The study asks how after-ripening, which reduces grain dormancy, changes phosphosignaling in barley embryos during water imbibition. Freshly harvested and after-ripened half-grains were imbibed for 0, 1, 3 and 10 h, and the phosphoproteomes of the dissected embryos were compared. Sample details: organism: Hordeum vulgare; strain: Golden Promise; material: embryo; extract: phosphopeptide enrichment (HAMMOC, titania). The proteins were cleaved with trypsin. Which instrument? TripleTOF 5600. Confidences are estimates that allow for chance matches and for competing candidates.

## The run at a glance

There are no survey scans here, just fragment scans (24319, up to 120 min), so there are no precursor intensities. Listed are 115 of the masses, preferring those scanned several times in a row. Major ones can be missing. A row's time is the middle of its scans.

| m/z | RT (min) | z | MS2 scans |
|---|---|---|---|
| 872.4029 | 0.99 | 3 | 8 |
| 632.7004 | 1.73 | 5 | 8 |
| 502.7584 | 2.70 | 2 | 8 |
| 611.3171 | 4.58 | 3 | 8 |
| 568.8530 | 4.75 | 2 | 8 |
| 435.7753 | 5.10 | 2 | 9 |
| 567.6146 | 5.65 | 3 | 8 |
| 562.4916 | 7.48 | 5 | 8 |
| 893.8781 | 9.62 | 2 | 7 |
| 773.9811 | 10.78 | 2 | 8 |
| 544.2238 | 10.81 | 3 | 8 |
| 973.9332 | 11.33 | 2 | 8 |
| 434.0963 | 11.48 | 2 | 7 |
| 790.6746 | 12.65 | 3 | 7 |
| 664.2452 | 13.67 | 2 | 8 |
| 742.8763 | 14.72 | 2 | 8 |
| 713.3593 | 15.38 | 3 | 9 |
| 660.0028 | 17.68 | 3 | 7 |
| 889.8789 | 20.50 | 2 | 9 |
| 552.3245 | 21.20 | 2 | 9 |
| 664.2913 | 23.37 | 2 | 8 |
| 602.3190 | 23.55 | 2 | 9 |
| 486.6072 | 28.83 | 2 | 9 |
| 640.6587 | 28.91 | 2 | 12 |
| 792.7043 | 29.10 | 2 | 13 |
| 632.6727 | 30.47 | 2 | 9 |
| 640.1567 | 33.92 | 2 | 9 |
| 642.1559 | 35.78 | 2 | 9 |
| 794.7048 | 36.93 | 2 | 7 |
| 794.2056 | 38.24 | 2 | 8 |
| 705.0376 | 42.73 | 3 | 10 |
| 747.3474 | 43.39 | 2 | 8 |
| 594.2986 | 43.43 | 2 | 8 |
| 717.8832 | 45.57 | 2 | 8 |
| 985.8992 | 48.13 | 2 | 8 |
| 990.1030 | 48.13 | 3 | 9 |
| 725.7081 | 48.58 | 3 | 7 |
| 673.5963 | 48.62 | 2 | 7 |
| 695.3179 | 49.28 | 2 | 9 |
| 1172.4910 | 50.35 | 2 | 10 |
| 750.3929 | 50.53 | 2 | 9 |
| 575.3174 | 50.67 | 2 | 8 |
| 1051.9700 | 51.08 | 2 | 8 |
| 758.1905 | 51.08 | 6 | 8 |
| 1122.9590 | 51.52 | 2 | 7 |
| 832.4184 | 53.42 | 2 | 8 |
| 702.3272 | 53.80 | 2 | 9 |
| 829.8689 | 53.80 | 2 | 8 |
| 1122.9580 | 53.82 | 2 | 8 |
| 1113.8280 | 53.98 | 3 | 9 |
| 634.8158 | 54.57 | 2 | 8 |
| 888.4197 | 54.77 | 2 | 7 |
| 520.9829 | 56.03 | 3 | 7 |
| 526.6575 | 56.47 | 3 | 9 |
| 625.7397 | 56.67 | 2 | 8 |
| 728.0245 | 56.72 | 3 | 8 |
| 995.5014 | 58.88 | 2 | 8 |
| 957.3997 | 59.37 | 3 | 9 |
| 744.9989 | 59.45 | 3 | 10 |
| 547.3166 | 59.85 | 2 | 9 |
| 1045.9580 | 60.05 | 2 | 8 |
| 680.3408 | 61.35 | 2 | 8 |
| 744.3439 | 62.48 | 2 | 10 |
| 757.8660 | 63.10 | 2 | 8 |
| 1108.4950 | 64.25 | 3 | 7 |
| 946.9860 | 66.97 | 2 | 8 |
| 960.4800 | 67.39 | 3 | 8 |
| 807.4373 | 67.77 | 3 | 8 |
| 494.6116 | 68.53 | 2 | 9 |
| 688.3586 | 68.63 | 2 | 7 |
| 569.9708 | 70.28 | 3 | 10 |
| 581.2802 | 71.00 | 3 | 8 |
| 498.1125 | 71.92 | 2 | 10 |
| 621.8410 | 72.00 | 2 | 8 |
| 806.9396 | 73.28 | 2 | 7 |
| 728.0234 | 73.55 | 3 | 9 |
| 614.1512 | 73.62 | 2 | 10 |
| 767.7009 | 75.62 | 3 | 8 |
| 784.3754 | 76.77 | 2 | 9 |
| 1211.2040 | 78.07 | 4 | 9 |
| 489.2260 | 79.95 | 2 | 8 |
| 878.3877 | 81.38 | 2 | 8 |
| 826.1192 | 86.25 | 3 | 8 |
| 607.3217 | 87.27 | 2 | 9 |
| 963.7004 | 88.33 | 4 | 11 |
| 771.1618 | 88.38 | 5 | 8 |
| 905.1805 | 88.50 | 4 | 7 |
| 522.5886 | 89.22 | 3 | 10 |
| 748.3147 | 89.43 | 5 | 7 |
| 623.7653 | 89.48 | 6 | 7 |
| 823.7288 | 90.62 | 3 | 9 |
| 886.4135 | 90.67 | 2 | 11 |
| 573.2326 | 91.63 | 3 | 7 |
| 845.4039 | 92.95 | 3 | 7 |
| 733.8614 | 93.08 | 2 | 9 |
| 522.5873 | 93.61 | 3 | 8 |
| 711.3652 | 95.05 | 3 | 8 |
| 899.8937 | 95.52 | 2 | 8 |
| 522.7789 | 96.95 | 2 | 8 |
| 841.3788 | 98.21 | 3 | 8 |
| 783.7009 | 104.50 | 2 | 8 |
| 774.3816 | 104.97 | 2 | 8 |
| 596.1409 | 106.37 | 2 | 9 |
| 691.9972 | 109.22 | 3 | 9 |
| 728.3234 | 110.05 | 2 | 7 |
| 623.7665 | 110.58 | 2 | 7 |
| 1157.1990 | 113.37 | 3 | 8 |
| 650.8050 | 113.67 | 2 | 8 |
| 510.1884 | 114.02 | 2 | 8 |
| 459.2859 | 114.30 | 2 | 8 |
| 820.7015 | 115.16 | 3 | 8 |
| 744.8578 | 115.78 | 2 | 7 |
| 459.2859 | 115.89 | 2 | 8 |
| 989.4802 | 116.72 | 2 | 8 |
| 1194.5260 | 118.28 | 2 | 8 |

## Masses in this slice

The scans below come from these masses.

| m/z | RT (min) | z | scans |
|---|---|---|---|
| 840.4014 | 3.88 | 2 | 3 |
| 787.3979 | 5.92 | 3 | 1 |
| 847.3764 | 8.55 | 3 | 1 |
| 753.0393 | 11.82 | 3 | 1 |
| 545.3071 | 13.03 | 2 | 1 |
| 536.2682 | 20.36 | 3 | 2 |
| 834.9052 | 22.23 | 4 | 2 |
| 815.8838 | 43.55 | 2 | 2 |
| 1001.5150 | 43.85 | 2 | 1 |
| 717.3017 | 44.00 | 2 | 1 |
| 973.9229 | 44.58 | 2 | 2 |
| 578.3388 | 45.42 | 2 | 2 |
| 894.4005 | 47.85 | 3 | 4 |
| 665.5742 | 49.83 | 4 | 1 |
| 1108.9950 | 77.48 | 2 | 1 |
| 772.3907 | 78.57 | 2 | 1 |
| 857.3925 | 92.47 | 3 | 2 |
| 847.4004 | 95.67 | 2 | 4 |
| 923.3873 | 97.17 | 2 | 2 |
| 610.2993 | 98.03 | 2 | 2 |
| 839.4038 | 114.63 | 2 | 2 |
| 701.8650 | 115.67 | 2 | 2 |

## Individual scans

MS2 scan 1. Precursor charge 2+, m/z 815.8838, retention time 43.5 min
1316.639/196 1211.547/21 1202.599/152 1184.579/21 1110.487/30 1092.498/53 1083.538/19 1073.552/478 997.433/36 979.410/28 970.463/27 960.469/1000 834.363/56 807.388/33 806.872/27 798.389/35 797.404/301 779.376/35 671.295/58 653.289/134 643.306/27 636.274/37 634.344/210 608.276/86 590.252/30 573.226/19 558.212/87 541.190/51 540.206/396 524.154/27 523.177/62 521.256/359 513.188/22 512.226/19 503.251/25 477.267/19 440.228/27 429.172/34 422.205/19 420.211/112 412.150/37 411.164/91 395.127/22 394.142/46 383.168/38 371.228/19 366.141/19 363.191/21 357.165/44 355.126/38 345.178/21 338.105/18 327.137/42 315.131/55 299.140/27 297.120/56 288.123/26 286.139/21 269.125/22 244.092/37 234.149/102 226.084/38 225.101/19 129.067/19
ID: EGQNEIYYITGESK - confident
Assigned peaks: int. NE-H2O (226.084), y2 (234.149), int. NE (244.092), b3-H2O (297.120), int. YY-CO (299.140), b3 (315.131), int. YY (327.137), y3-H2O (345.178), y3 (363.191), b4-H2O (411.164), b4-NH3 (412.150), y4 (420.211), b4 (429.172), y5-H2O (503.251), y5 (521.256), b5-H2O (540.206), b5-NH3 (541.190), b5 (558.212), y6 (634.344), a6 (643.306), b6-H2O (653.289), b6 (671.295), y7 (797.404), precursor-H2O++ (806.872), b7 (834.363), y8 (960.469), b8-H2O (979.410), b8 (997.433), y9 (1073.552), b9-H2O (1092.498), y10-H2O (1184.579), y10 (1202.599), b10 (1211.547), y11 (1316.639)

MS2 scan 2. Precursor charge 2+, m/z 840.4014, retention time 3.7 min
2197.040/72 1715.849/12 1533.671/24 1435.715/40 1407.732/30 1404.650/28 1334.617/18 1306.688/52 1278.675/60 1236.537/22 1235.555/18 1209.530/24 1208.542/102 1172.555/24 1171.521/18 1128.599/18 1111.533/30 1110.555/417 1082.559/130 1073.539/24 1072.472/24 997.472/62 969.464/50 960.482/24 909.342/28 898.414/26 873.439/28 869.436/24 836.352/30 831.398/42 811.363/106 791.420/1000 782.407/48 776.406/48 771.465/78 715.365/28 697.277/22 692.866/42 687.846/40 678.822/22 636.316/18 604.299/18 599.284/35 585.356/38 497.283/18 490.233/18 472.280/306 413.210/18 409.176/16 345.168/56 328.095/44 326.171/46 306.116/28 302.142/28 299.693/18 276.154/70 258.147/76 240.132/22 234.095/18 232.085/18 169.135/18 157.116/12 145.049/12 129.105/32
ID: AGS(ph)GSTRPDSVLPVEK - fairly confident; alternatively AGSGS(ph)TRPDSVLPVEK - doubtful
The fragments leave the site open.
Assigned peaks for the leading candidate: y2-H2O (258.147), y2 (276.154), int. PVE (326.171), y4 (472.280), y5 (585.356), b7-H3PO4 (599.284), b13-H3PO4++ (604.299), y13++ (692.866), b7 (697.277), y7 (771.465), precursor-H3PO4++ (791.420), b9-H3PO4 (811.363), precursor-H2O++ (831.398), b10-H3PO4 (898.414), b9 (909.342), b11-H3PO4 (997.472), b12-H3PO4 (1110.555), b12 (1208.542), b14-H3PO4 (1306.688), b14 (1404.650), b15-H3PO4 (1435.715), b15 (1533.671)

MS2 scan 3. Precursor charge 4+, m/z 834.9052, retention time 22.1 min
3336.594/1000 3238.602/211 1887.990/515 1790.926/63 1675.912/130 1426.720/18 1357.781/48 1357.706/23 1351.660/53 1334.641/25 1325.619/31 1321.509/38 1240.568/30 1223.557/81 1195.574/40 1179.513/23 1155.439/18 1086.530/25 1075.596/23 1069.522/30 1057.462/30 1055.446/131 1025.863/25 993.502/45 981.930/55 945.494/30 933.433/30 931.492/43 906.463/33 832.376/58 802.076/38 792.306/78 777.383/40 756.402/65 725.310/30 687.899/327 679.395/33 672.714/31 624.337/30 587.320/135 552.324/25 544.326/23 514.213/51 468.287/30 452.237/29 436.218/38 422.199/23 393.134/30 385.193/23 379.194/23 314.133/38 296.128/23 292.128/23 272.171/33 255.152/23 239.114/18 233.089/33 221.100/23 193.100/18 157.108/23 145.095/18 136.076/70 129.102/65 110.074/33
ID: YDNENRPPS(ph)PAKPDTAEPPSRQEVLPVPR - fairly confident
Assigned peaks: immonium Y (136.076), y1-H2O (157.108), y2 (272.171), int. PDT (314.133), b3 (393.134), y4 (468.287), int. PDTAE (514.213), y18+++ (672.714), y12-NH3++ (679.395), y12++ (687.899), b12++ (725.310), b17++ (981.930), b9-H3PO4 (1055.446), b11-H3PO4 (1223.557), b11 (1321.509), b12-H3PO4 (1351.660), y12-NH3 (1357.781), y15 (1675.912), y16 (1790.926), y17 (1887.990), precursor (3336.594)

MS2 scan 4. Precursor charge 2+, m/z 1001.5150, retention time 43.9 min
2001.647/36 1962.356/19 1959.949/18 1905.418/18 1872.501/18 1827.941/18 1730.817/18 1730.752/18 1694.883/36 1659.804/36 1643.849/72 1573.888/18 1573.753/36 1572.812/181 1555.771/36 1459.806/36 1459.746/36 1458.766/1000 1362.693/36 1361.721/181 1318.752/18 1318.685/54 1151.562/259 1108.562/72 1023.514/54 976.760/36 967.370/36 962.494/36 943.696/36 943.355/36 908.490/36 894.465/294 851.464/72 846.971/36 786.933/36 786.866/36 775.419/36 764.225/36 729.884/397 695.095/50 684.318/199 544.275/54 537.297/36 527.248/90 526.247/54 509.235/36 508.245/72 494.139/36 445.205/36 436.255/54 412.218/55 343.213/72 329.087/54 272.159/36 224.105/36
ID: ASTVANPPLGAEPLPEDAPR - confident
Assigned peaks: int. TVA (272.159), y3 (343.213), b5-H2O (412.218), int. PPLGA (436.255), b6-NH3 (527.248), b6 (544.275), y6 (684.318), y14++ (729.884), b9 (851.464), y8 (894.465), b10 (908.490), b11-NH3 (962.494), y9 (1023.514), b12 (1108.562), y11 (1151.562), b14 (1318.685), y13 (1361.721), y14 (1458.766), y15-NH3 (1555.771), y15 (1572.812), y16 (1643.849), b17 (1659.804), b19 (1827.941)

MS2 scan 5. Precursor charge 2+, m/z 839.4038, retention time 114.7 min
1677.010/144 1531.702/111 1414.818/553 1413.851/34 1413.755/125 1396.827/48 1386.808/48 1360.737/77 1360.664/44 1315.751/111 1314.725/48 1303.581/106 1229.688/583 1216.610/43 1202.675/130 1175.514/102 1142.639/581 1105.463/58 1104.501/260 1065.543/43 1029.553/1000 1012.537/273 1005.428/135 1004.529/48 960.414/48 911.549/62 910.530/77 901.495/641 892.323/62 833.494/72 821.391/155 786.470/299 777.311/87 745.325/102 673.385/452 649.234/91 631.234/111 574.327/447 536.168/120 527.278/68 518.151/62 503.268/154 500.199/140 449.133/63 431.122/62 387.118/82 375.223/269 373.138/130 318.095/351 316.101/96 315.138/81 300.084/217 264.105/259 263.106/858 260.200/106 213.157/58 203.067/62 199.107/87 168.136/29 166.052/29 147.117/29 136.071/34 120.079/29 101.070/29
ID: DSDMSLQDIVAQDIK - confident
Assigned peaks: immonium Q (101.070), b2 (203.067), y2 (260.200), b3-H2O (300.084), b3 (318.095), y3 (375.223), b4-H2O (431.122), b4 (449.133), b5-H2O (518.151), b5 (536.168), y5 (574.327), b6-H2O (631.234), y6 (673.385), b7 (777.311), y7 (786.470), b8 (892.323), y8 (901.495), b9 (1005.428), y9-NH3 (1012.537), y9 (1029.553), b10 (1104.501), y10 (1142.639), b11 (1175.514), y11 (1229.688), b12 (1303.581), y12 (1360.737), b14 (1531.702)

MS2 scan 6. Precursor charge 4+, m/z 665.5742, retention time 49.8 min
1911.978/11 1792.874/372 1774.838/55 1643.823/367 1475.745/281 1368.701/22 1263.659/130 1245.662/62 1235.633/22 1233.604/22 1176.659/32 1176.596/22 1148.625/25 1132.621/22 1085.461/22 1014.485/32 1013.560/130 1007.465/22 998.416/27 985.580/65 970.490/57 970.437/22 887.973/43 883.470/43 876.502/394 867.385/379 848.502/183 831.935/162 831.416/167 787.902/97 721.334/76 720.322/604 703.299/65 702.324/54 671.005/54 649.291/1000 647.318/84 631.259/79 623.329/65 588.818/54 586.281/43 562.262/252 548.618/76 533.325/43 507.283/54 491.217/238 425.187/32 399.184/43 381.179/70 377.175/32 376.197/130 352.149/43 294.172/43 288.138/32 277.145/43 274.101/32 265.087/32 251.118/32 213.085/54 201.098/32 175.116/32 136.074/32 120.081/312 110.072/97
ID: HRGPITTIHYSPDVSMFASADSNR - confident
Assigned peaks: immonium H (110.072), immonium F (120.081), immonium Y (136.074), y1 (175.116), int. PD (213.085), int. SAD (274.101), b2-NH3 (277.145), b2 (294.172), y7-NH3++ (352.149), y3 (376.197), int. SPDV (399.184), y4 (491.217), b9++ (507.283), y5 (562.262), b10++ (588.818), b11-H2O++ (623.329), b17+++ (647.318), y6 (649.291), b18+++ (671.005), y7-H2O (702.324), y7-NH3 (703.299), y7 (720.322), b14++ (787.902), b15++ (831.416), a8 (848.502), y8 (867.385), b8 (876.502), b17++ (970.490), b9 (1013.560), y10 (1085.461), b11-H2O (1245.662), b11 (1263.659), b13 (1475.745), b15-H2O (1643.823), b16-H2O (1774.838), b16 (1792.874)

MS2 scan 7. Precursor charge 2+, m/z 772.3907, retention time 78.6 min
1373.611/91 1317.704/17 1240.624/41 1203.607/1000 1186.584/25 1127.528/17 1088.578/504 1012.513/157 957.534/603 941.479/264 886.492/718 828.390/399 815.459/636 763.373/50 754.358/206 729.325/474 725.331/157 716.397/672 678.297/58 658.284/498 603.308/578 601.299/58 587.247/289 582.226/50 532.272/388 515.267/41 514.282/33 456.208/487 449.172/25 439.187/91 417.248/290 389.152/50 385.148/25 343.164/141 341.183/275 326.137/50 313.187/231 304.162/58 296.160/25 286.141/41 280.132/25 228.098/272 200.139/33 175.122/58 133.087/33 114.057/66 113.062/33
ID: (ac)-ANIDMAAVLADLER - confident
Assigned peaks: b1 (114.057), y1 (175.122), b2 (228.098), y2 (304.162), a3 (313.187), b3 (341.183), int. NID (343.164), int. DMAA (389.152), y3 (417.248), b4-NH3 (439.187), b4 (456.208), y4 (532.272), b5 (587.247), y5 (603.308), b6 (658.284), y6 (716.397), b7 (729.325), y7 (815.459), b8 (828.390), y8 (886.492), b9 (941.479), y9 (957.534), b10 (1012.513), y10 (1088.578), b11 (1127.528), y11-NH3 (1186.584), y11 (1203.607), b12 (1240.624)

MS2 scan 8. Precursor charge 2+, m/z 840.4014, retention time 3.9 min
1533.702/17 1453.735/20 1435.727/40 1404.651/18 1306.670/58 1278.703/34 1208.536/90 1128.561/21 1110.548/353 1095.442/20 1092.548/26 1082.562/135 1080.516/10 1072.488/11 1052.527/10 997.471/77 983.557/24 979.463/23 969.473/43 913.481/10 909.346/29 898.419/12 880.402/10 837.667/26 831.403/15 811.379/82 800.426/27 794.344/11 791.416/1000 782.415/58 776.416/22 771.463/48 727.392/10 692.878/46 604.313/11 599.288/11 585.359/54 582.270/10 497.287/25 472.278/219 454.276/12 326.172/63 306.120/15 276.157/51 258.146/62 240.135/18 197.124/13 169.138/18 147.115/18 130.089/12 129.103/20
The same precursor as scan 2 and at about the same time. Recurring here: scan 2's b12, b14, b15, y2, y4, y5, y7 and y13++.
ID: AGS(ph)GSTRPDSVLPVEK - fairly confident
Assigned peaks: y1-H2O (129.103), y1 (147.115), y2-H2O (258.146), y2 (276.157), int. PVE (326.172), y4 (472.278), y5 (585.359), b7-H3PO4 (599.288), b13-H3PO4++ (604.313), y13++ (692.878), y14-H3PO4++ (727.392), y7 (771.463), precursor-H3PO4++ (791.416), b9-H3PO4 (811.379), precursor-H2O++ (831.403), b10-H3PO4 (898.419), b9 (909.346), y9 (983.557), b11-H3PO4 (997.471), b11 (1095.442), b12-H3PO4 (1110.548), b12 (1208.536), b14-H3PO4 (1306.670), b14 (1404.651), b15-H3PO4 (1435.727), b15 (1533.702)

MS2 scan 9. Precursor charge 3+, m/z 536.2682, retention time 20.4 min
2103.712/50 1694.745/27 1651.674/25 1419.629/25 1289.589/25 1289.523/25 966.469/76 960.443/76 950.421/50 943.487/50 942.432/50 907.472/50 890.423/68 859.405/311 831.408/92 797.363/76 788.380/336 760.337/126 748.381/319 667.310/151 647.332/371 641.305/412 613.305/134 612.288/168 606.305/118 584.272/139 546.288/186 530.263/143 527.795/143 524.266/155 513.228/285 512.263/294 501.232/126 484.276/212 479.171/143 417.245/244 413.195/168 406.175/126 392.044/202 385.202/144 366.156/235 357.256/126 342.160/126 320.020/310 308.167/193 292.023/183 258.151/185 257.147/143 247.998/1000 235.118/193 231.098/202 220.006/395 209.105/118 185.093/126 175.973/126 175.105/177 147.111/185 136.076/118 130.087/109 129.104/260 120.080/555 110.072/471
ID: GFAHVEFATTEAAQK - confident
Assigned peaks: immonium H (110.072), immonium F (120.080), y1-NH3 (130.087), y1 (147.111), b4 (413.195), y4 (417.245), b5 (512.263), precursor-H2O+++ (530.263), y5 (546.288), a6 (613.305), b6 (641.305), y6 (647.332), y7 (748.381), b7 (788.380), a8 (831.408), b8 (859.405), b9-H2O (942.432), b9 (960.443)

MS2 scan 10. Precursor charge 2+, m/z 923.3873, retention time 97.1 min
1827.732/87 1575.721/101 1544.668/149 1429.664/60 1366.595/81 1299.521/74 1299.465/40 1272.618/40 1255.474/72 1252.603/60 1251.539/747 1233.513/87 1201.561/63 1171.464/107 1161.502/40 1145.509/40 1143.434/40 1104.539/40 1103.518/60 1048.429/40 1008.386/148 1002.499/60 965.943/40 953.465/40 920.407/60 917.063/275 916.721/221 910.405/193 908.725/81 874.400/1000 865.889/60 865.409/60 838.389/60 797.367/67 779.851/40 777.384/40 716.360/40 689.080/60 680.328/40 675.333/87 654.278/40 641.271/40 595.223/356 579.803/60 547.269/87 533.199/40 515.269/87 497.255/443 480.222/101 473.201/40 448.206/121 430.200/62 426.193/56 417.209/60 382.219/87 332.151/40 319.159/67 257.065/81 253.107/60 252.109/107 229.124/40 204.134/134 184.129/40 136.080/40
ID: RGS(ph)VDPSNDYQVEDGK - confident
Assigned peaks: y2 (204.134), y3 (319.159), b4-H3PO4 (382.219), y4-H2O (430.200), y4 (448.206), b5-H3PO4 (497.255), y5 (547.269), b5 (595.223), y6 (675.333), y7 (838.389), precursor-H3PO4++ (874.400), b9-H3PO4 (910.405), b9 (1008.386), b10 (1171.464), y11 (1251.539), b11 (1299.521), y12 (1366.595), b14-H3PO4 (1544.668)

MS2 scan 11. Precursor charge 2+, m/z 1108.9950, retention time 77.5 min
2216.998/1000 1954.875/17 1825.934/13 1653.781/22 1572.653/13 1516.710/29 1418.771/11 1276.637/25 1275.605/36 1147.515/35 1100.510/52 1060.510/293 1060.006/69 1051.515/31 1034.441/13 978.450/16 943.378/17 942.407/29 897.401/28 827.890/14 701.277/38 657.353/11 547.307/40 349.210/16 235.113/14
ID: FDWDHPVHLQPMS(ph)PTTTK - confident
Assigned peaks: y3 (349.210), y5 (547.307), b5 (701.277), b7 (897.401), y8 (942.407), b8 (1034.441), precursor-H3PO4++ (1060.006), b9 (1147.515), b10 (1275.605), y13-H3PO4 (1418.771), y13 (1516.710), y14 (1653.781), y16 (1954.875)

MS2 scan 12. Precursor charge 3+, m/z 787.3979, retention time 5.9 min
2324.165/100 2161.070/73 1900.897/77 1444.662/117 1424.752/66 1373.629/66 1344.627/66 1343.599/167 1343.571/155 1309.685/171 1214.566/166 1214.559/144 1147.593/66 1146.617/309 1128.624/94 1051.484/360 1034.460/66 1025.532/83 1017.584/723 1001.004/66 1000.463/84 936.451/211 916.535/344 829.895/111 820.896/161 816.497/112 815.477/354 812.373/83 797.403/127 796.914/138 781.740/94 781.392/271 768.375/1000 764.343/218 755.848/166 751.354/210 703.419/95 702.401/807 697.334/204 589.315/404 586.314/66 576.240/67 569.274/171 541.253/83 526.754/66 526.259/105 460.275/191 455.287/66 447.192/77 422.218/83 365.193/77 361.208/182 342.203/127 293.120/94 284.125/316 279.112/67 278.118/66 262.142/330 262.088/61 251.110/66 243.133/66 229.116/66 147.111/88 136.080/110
ID: NLHGFQAPADYETTLIEVVDK - confident
Assigned peaks: y1 (147.111), int. EV (229.116), int. IE (243.133), y2 (262.142), int. PAD (284.125), int. IEV (342.203), y3 (361.208), b3 (365.193), b4 (422.218), int. LIEV (455.287), y4 (460.275), b10++ (526.259), b5 (569.274), y5 (589.315), b6 (697.334), y6 (702.401), b7-NH3 (751.354), b14-H2O++ (764.343), b7 (768.375), precursor-H2O+++ (781.392), y14++ (796.914), y7 (815.477), b15-H2O++ (820.896), b15++ (829.895), y8 (916.535), b9 (936.451), y9 (1017.584), b10-NH3 (1034.460), b10 (1051.484), y10-H2O (1128.624), y10 (1146.617), b11 (1214.559), y11 (1309.685), b12 (1343.599), b13 (1444.662), b17 (1900.897)

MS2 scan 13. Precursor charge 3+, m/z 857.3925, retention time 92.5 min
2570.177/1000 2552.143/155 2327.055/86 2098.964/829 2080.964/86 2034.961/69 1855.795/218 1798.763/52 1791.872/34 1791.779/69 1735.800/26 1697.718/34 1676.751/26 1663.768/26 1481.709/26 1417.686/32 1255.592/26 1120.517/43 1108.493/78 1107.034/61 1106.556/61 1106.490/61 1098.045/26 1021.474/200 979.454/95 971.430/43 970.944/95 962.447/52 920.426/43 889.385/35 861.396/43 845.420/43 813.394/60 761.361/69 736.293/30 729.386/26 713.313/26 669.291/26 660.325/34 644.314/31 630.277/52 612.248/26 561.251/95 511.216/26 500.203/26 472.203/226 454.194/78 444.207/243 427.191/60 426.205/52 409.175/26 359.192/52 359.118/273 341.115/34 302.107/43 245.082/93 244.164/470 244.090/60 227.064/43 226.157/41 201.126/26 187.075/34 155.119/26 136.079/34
ID: GGEDIGTTDVVRDFEAM(ox)TVSDDPK - confident
Assigned peaks: b3 (244.090), y2 (244.164), b4-H2O (341.115), b4 (359.118), y3 (359.192), a5 (444.207), b5-H2O (454.194), b5 (472.203), b6-H2O (511.216), y5 (561.251), b7 (630.277), y6 (660.325), b8-H2O (713.313), y7 (761.361), y16++ (920.426), y17-NH3++ (962.447), y17++ (970.944), y9 (979.454), y18++ (1021.474), b21++ (1106.490), y10 (1108.493), b17-H2O (1791.779), y19-CH4SO (2034.961), y19-H2O (2080.964), y19 (2098.964), y21 (2327.055)

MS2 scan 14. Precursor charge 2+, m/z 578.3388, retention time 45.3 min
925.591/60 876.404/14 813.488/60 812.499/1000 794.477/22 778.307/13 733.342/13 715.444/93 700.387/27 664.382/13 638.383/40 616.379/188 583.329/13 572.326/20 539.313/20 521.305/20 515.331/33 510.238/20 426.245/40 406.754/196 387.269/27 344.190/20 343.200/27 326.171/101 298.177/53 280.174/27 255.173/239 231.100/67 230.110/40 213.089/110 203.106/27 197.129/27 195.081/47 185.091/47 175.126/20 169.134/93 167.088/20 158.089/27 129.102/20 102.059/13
ID: ETIPVTQLVR - confident
Assigned peaks: int. PV-CO (169.134), int. PV (197.129), a2 (203.106), b2-H2O (213.089), b2 (231.100), int. PVT (298.177), b3-H2O (326.171), int. TQL (343.200), y3 (387.269), y7++ (406.754), y4 (515.331), y5 (616.379), y6 (715.444), y7-H2O (794.477), y7 (812.499), y8 (925.591)

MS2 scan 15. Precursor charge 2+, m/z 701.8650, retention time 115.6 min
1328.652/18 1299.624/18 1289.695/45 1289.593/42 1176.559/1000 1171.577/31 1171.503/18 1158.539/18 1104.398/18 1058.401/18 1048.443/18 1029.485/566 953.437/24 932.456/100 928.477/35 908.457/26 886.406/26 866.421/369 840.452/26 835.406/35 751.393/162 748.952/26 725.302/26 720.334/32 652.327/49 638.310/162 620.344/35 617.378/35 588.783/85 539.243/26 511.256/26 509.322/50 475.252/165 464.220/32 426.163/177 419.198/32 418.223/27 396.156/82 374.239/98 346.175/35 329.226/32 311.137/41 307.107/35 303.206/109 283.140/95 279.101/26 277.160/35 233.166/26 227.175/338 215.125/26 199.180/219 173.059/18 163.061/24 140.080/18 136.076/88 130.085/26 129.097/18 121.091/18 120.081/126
ID: LLFYDLYGDGVK - confident
Assigned peaks: immonium F (120.081), y1-NH3 (130.085), immonium Y (136.076), a2 (199.180), b2 (227.175), y3 (303.206), int. FY (311.137), b3 (374.239), y4 (418.223), int. FYD (426.163), y5 (475.252), y10++ (588.783), y6 (638.310), b5 (652.327), y7 (751.393), y8 (866.421), b7 (928.477), y9 (1029.485), y10-H2O (1158.539), y10 (1176.559)

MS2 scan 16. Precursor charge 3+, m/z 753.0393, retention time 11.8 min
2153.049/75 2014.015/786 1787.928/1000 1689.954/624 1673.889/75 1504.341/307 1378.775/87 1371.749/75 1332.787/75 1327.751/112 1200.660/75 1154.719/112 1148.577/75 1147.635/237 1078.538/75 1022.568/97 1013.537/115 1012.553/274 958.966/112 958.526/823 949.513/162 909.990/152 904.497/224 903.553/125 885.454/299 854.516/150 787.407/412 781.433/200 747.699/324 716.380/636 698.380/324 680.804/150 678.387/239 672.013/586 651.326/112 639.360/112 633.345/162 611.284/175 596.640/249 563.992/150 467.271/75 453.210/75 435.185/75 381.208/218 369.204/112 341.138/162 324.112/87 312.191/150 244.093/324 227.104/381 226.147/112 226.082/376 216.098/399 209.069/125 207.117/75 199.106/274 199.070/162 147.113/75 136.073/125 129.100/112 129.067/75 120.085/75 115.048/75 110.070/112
ID: NEPEPEIIRS(ph)PKAPTHSFK - confident
Assigned peaks: immonium H (110.070), y1 (147.113), int. PT (199.106), a2 (216.098), b2-H2O (226.082), int. EP (227.104), b2 (244.093), y3 (381.208), y17+++ (672.013), y6 (716.380), y7 (787.407), y15-H2O++ (885.454), y16-H3PO4++ (909.990), y17-H3PO4++ (958.526), y9 (1012.553), b9 (1078.538), y15-H3PO4 (1689.954), y15 (1787.928), y17 (2014.015)

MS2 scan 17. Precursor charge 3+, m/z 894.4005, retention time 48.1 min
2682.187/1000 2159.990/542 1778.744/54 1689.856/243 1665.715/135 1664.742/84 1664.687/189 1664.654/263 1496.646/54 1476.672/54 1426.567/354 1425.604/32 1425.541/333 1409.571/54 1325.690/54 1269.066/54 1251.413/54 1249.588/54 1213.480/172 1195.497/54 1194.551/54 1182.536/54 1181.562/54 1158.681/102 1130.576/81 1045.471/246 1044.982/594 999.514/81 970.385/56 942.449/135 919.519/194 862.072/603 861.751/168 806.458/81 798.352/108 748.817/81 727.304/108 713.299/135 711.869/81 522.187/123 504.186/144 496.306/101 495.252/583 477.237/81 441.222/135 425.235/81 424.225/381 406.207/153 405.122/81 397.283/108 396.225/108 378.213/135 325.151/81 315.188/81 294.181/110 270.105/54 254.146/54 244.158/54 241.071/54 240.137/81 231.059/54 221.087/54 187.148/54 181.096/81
ID: GS(ph)PTVAPTLLPAAPDGGEGDANGDHER - fairly confident; alternatively GSPT(ph)VAPTLLPAAPDGGEGDANGDHER - doubtful
The fragments leave the site open.
Assigned peaks for the leading candidate: b4-H3PO4 (325.151), b4-H2O (405.122), b5-H3PO4 (424.225), y3 (441.222), b6-H3PO4 (495.252), b5-H2O (504.186), b5 (522.187), y14++ (713.299), y6 (727.304), y15++ (748.817), y7 (798.352), precursor-H3PO4+++ (861.751), b10-H3PO4 (919.519), y9 (970.385), y21++ (1044.982), y12 (1213.480), y14 (1425.541), y17 (1664.687), y22 (2159.990)

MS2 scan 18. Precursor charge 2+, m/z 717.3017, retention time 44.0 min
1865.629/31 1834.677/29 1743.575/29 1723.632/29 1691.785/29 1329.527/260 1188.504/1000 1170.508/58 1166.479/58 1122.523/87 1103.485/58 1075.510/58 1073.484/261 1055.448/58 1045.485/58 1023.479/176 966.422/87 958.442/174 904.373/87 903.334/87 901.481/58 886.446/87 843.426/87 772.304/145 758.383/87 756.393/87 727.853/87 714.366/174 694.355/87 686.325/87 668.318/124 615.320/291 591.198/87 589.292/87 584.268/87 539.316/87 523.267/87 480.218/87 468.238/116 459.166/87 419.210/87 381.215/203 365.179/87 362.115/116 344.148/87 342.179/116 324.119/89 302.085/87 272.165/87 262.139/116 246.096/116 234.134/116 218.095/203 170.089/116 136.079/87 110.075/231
ID: NMDDDEVFSYAK - fairly confident
Assigned peaks: immonium Y (136.079), a2 (218.095), int. DEV (344.148), y3 (381.215), y4 (468.238), y5 (615.320), y7 (843.426), y8 (958.442), y9-H2O (1055.448), y9 (1073.484), y10-H2O (1170.508), y10 (1188.504)

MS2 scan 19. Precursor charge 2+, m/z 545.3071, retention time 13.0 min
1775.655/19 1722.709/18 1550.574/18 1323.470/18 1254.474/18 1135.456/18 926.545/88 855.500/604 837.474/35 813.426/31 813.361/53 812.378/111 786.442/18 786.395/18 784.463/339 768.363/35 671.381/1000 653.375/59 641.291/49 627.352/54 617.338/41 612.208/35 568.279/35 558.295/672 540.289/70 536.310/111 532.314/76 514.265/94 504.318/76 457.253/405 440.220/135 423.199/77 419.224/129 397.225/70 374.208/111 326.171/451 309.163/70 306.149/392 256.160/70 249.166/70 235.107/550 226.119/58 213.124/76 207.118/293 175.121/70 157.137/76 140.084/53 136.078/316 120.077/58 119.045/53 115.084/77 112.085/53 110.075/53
ID: YAALLTPQGR - confident
Assigned peaks: immonium R-NH3 (112.085), immonium Y (136.078), y1 (175.121), int. PQ (226.119), b2 (235.107), b3 (306.149), b4 (419.224), y4-NH3 (440.220), y4 (457.253), a5 (504.318), b5 (532.314), precursor-H2O++ (536.310), y5-H2O (540.289), y5 (558.295), y6-H2O (653.375), y6 (671.381), y7 (784.463), y8 (855.500), y9 (926.545)

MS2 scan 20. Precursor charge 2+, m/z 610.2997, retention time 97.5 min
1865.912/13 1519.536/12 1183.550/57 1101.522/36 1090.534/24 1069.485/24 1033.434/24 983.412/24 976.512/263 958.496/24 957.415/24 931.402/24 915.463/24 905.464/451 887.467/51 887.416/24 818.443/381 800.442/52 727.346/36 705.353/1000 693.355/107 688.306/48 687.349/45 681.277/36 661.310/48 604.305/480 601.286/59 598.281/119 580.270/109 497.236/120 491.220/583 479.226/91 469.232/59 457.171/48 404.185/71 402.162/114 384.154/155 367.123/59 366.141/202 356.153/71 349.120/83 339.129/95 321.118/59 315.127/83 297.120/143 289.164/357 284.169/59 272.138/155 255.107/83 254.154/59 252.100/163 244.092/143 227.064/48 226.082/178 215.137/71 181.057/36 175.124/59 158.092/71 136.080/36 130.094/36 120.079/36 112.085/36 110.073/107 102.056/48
ID: ENASLTISDNR - confident
Assigned peaks: a1 (102.056), y1-NH3 (158.092), int. LT (215.137), b2-H2O (226.082), b2-NH3 (227.064), b2 (244.092), y2-NH3 (272.138), y2 (289.164), b3-H2O (297.120), b3 (315.127), b4-H2O (384.154), b4 (402.162), y3 (404.185), y4 (491.220), b5-H2O (497.236), b6-H2O (598.281), precursor-H2O++ (601.286), y5 (604.305), y6-H2O (687.349), y6 (705.353), y7-H2O (800.442), y7 (818.443), y8-H2O (887.467), y8 (905.464), y9-H2O (958.496), y9 (976.512), y10 (1090.534)

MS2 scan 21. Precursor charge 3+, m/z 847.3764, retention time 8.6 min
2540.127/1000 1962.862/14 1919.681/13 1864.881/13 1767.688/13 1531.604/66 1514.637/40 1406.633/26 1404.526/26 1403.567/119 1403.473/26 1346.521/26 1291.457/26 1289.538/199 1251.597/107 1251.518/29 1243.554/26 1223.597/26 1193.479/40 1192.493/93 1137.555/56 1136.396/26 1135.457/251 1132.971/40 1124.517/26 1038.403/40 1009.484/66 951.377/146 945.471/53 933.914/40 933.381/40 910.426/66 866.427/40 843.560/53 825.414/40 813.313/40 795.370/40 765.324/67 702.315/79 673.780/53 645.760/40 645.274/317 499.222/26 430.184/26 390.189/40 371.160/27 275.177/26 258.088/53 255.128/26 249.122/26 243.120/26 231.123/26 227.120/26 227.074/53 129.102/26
ID: M(ox)KPC(cam)LTYVQGGPGPSGEC(cam)C(cam)NGVR - fairly confident
Assigned peaks: y12++ (645.274), y13++ (673.780), y6 (765.324), b15++ (795.370), b7 (910.426), y8-H2O (933.381), y8 (951.377), b8 (1009.484), y9 (1038.403), y10 (1135.457), b9 (1137.555), y11 (1192.493), a11 (1223.597), b11 (1251.597), y12 (1289.538), y14 (1403.567), y15-NH3 (1514.637), precursor (2540.127)

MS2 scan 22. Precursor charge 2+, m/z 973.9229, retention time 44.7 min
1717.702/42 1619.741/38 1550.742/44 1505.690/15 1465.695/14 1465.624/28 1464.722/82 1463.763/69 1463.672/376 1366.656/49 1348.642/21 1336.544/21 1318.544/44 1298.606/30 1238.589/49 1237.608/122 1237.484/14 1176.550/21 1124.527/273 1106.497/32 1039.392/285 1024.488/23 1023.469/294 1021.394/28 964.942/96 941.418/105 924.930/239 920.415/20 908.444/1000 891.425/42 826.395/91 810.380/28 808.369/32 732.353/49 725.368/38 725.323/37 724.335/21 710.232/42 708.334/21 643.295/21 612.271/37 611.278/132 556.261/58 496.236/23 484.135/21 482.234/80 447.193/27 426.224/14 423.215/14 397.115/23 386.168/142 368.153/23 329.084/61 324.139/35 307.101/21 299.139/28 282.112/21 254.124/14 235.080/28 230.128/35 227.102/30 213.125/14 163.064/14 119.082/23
ID: TQS(ph)SPELTDPSIEGYSR - leaning; alternatively T(ph)QSSPELTDPSIEGYSR - doubtful; alternatively TQSS(ph)PELTDPSIEGYSR - doubtful
The fragments leave the site open.
Assigned peaks for the leading candidate: int. PE (227.102), b3-H3PO4 (299.139), b4-H3PO4 (386.168), b3 (397.115), y4 (482.234), b4 (484.135), int. PELTD (556.261), y5 (611.278), b6-H3PO4 (612.271), b6 (710.232), y13++ (732.353), y15-H3PO4++ (810.380), b8-H3PO4 (826.395), y8-NH3 (891.425), y8 (908.444), precursor-H3PO4++ (924.930), b9-H3PO4 (941.418), b9-H2O (1021.394), y9 (1023.469), b9 (1039.392), y10-H2O (1106.497), y10 (1124.527), y11 (1237.608), b12-H3PO4 (1238.589), b12-H2O (1318.544), b12 (1336.544), y12-H2O (1348.642), y12 (1366.656), y13 (1463.672), b13 (1465.624), y14 (1550.742), y15-H3PO4 (1619.741), y15 (1717.702)

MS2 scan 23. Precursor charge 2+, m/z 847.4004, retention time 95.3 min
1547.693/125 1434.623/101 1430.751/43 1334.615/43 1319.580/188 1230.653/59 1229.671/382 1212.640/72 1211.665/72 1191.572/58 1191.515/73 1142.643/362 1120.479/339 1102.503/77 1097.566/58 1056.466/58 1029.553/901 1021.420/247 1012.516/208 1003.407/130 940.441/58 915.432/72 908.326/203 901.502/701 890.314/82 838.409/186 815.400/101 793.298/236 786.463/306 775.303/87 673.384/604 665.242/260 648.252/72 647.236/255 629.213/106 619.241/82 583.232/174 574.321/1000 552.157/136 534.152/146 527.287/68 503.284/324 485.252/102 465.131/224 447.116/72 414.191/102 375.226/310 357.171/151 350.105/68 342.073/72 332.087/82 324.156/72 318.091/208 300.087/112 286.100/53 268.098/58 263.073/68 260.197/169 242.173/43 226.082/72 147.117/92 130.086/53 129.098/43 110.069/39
Relative to scan 5, this peptide measures about 15.99 Da heavier. Shared peaks include scan 5's y3, y5, y6, y7, y8, y9, y10 and y11. Shifted by that mass: that scan's b4 to 465.131, b5 to 552.157, b7 to 793.298, b8 to 908.326, b9 to 1021.420.
ID: DSDM(ox)SLQDIVAQDIK - confident
Assigned peaks: y1-NH3 (130.086), y2 (260.197), b3-H2O (300.087), b3 (318.091), y3 (375.226), b4-H2O (447.116), b4 (465.131), y4 (503.284), b5-H2O (534.152), b5 (552.157), y5 (574.321), b6-H2O (647.236), b6 (665.242), y6 (673.384), b7-H2O (775.303), y7 (786.463), b7 (793.298), precursor-CH4SO++ (815.400), precursor-H2O++ (838.409), b8-H2O (890.314), y8 (901.502), b8 (908.326), b9-H2O (1003.407), y9-NH3 (1012.516), b9 (1021.420), y9 (1029.553), b10 (1120.479), y10 (1142.643), b11 (1191.515), y11-H2O (1211.665), y11-NH3 (1212.640), y11 (1229.671), b12 (1319.580), b13 (1434.623), b14 (1547.693)

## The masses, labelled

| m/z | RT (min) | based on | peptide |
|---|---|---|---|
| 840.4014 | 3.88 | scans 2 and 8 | AGS(ph)GSTRPDSVLPVEK |
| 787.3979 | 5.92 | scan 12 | NLHGFQAPADYETTLIEVVDK |
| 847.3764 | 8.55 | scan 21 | M(ox)KPC(cam)LTYVQGGPGPSGEC(cam)C(cam)NGVR |
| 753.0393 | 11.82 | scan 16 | NEPEPEIIRS(ph)PKAPTHSFK |
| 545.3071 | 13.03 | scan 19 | YAALLTPQGR |
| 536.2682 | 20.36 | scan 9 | GFAHVEFATTEAAQK |
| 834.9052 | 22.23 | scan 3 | YDNENRPPS(ph)PAKPDTAEPPSRQEVLPVPR |
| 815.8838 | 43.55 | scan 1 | EGQNEIYYITGESK |
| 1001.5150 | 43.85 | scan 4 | ASTVANPPLGAEPLPEDAPR |
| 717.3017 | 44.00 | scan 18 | NMDDDEVFSYAK |
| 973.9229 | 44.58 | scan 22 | TQS(ph)SPELTDPSIEGYSR (site uncertain) |
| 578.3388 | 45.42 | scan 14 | ETIPVTQLVR |
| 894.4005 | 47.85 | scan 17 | GS(ph)PTVAPTLLPAAPDGGEGDANGDHER (site uncertain) |
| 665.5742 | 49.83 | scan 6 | HRGPITTIHYSPDVSMFASADSNR |
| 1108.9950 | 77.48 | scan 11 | FDWDHPVHLQPMS(ph)PTTTK |
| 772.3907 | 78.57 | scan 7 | (ac)-ANIDMAAVLADLER |
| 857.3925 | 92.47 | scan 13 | GGEDIGTTDVVRDFEAM(ox)TVSDDPK |
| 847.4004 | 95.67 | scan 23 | DSDM(ox)SLQDIVAQDIK |
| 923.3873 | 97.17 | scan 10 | RGS(ph)VDPSNDYQVEDGK |
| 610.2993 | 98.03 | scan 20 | ENASLTISDNR |
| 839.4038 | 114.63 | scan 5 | DSDMSLQDIVAQDIK |
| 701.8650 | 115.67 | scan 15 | LLFYDLYGDGVK |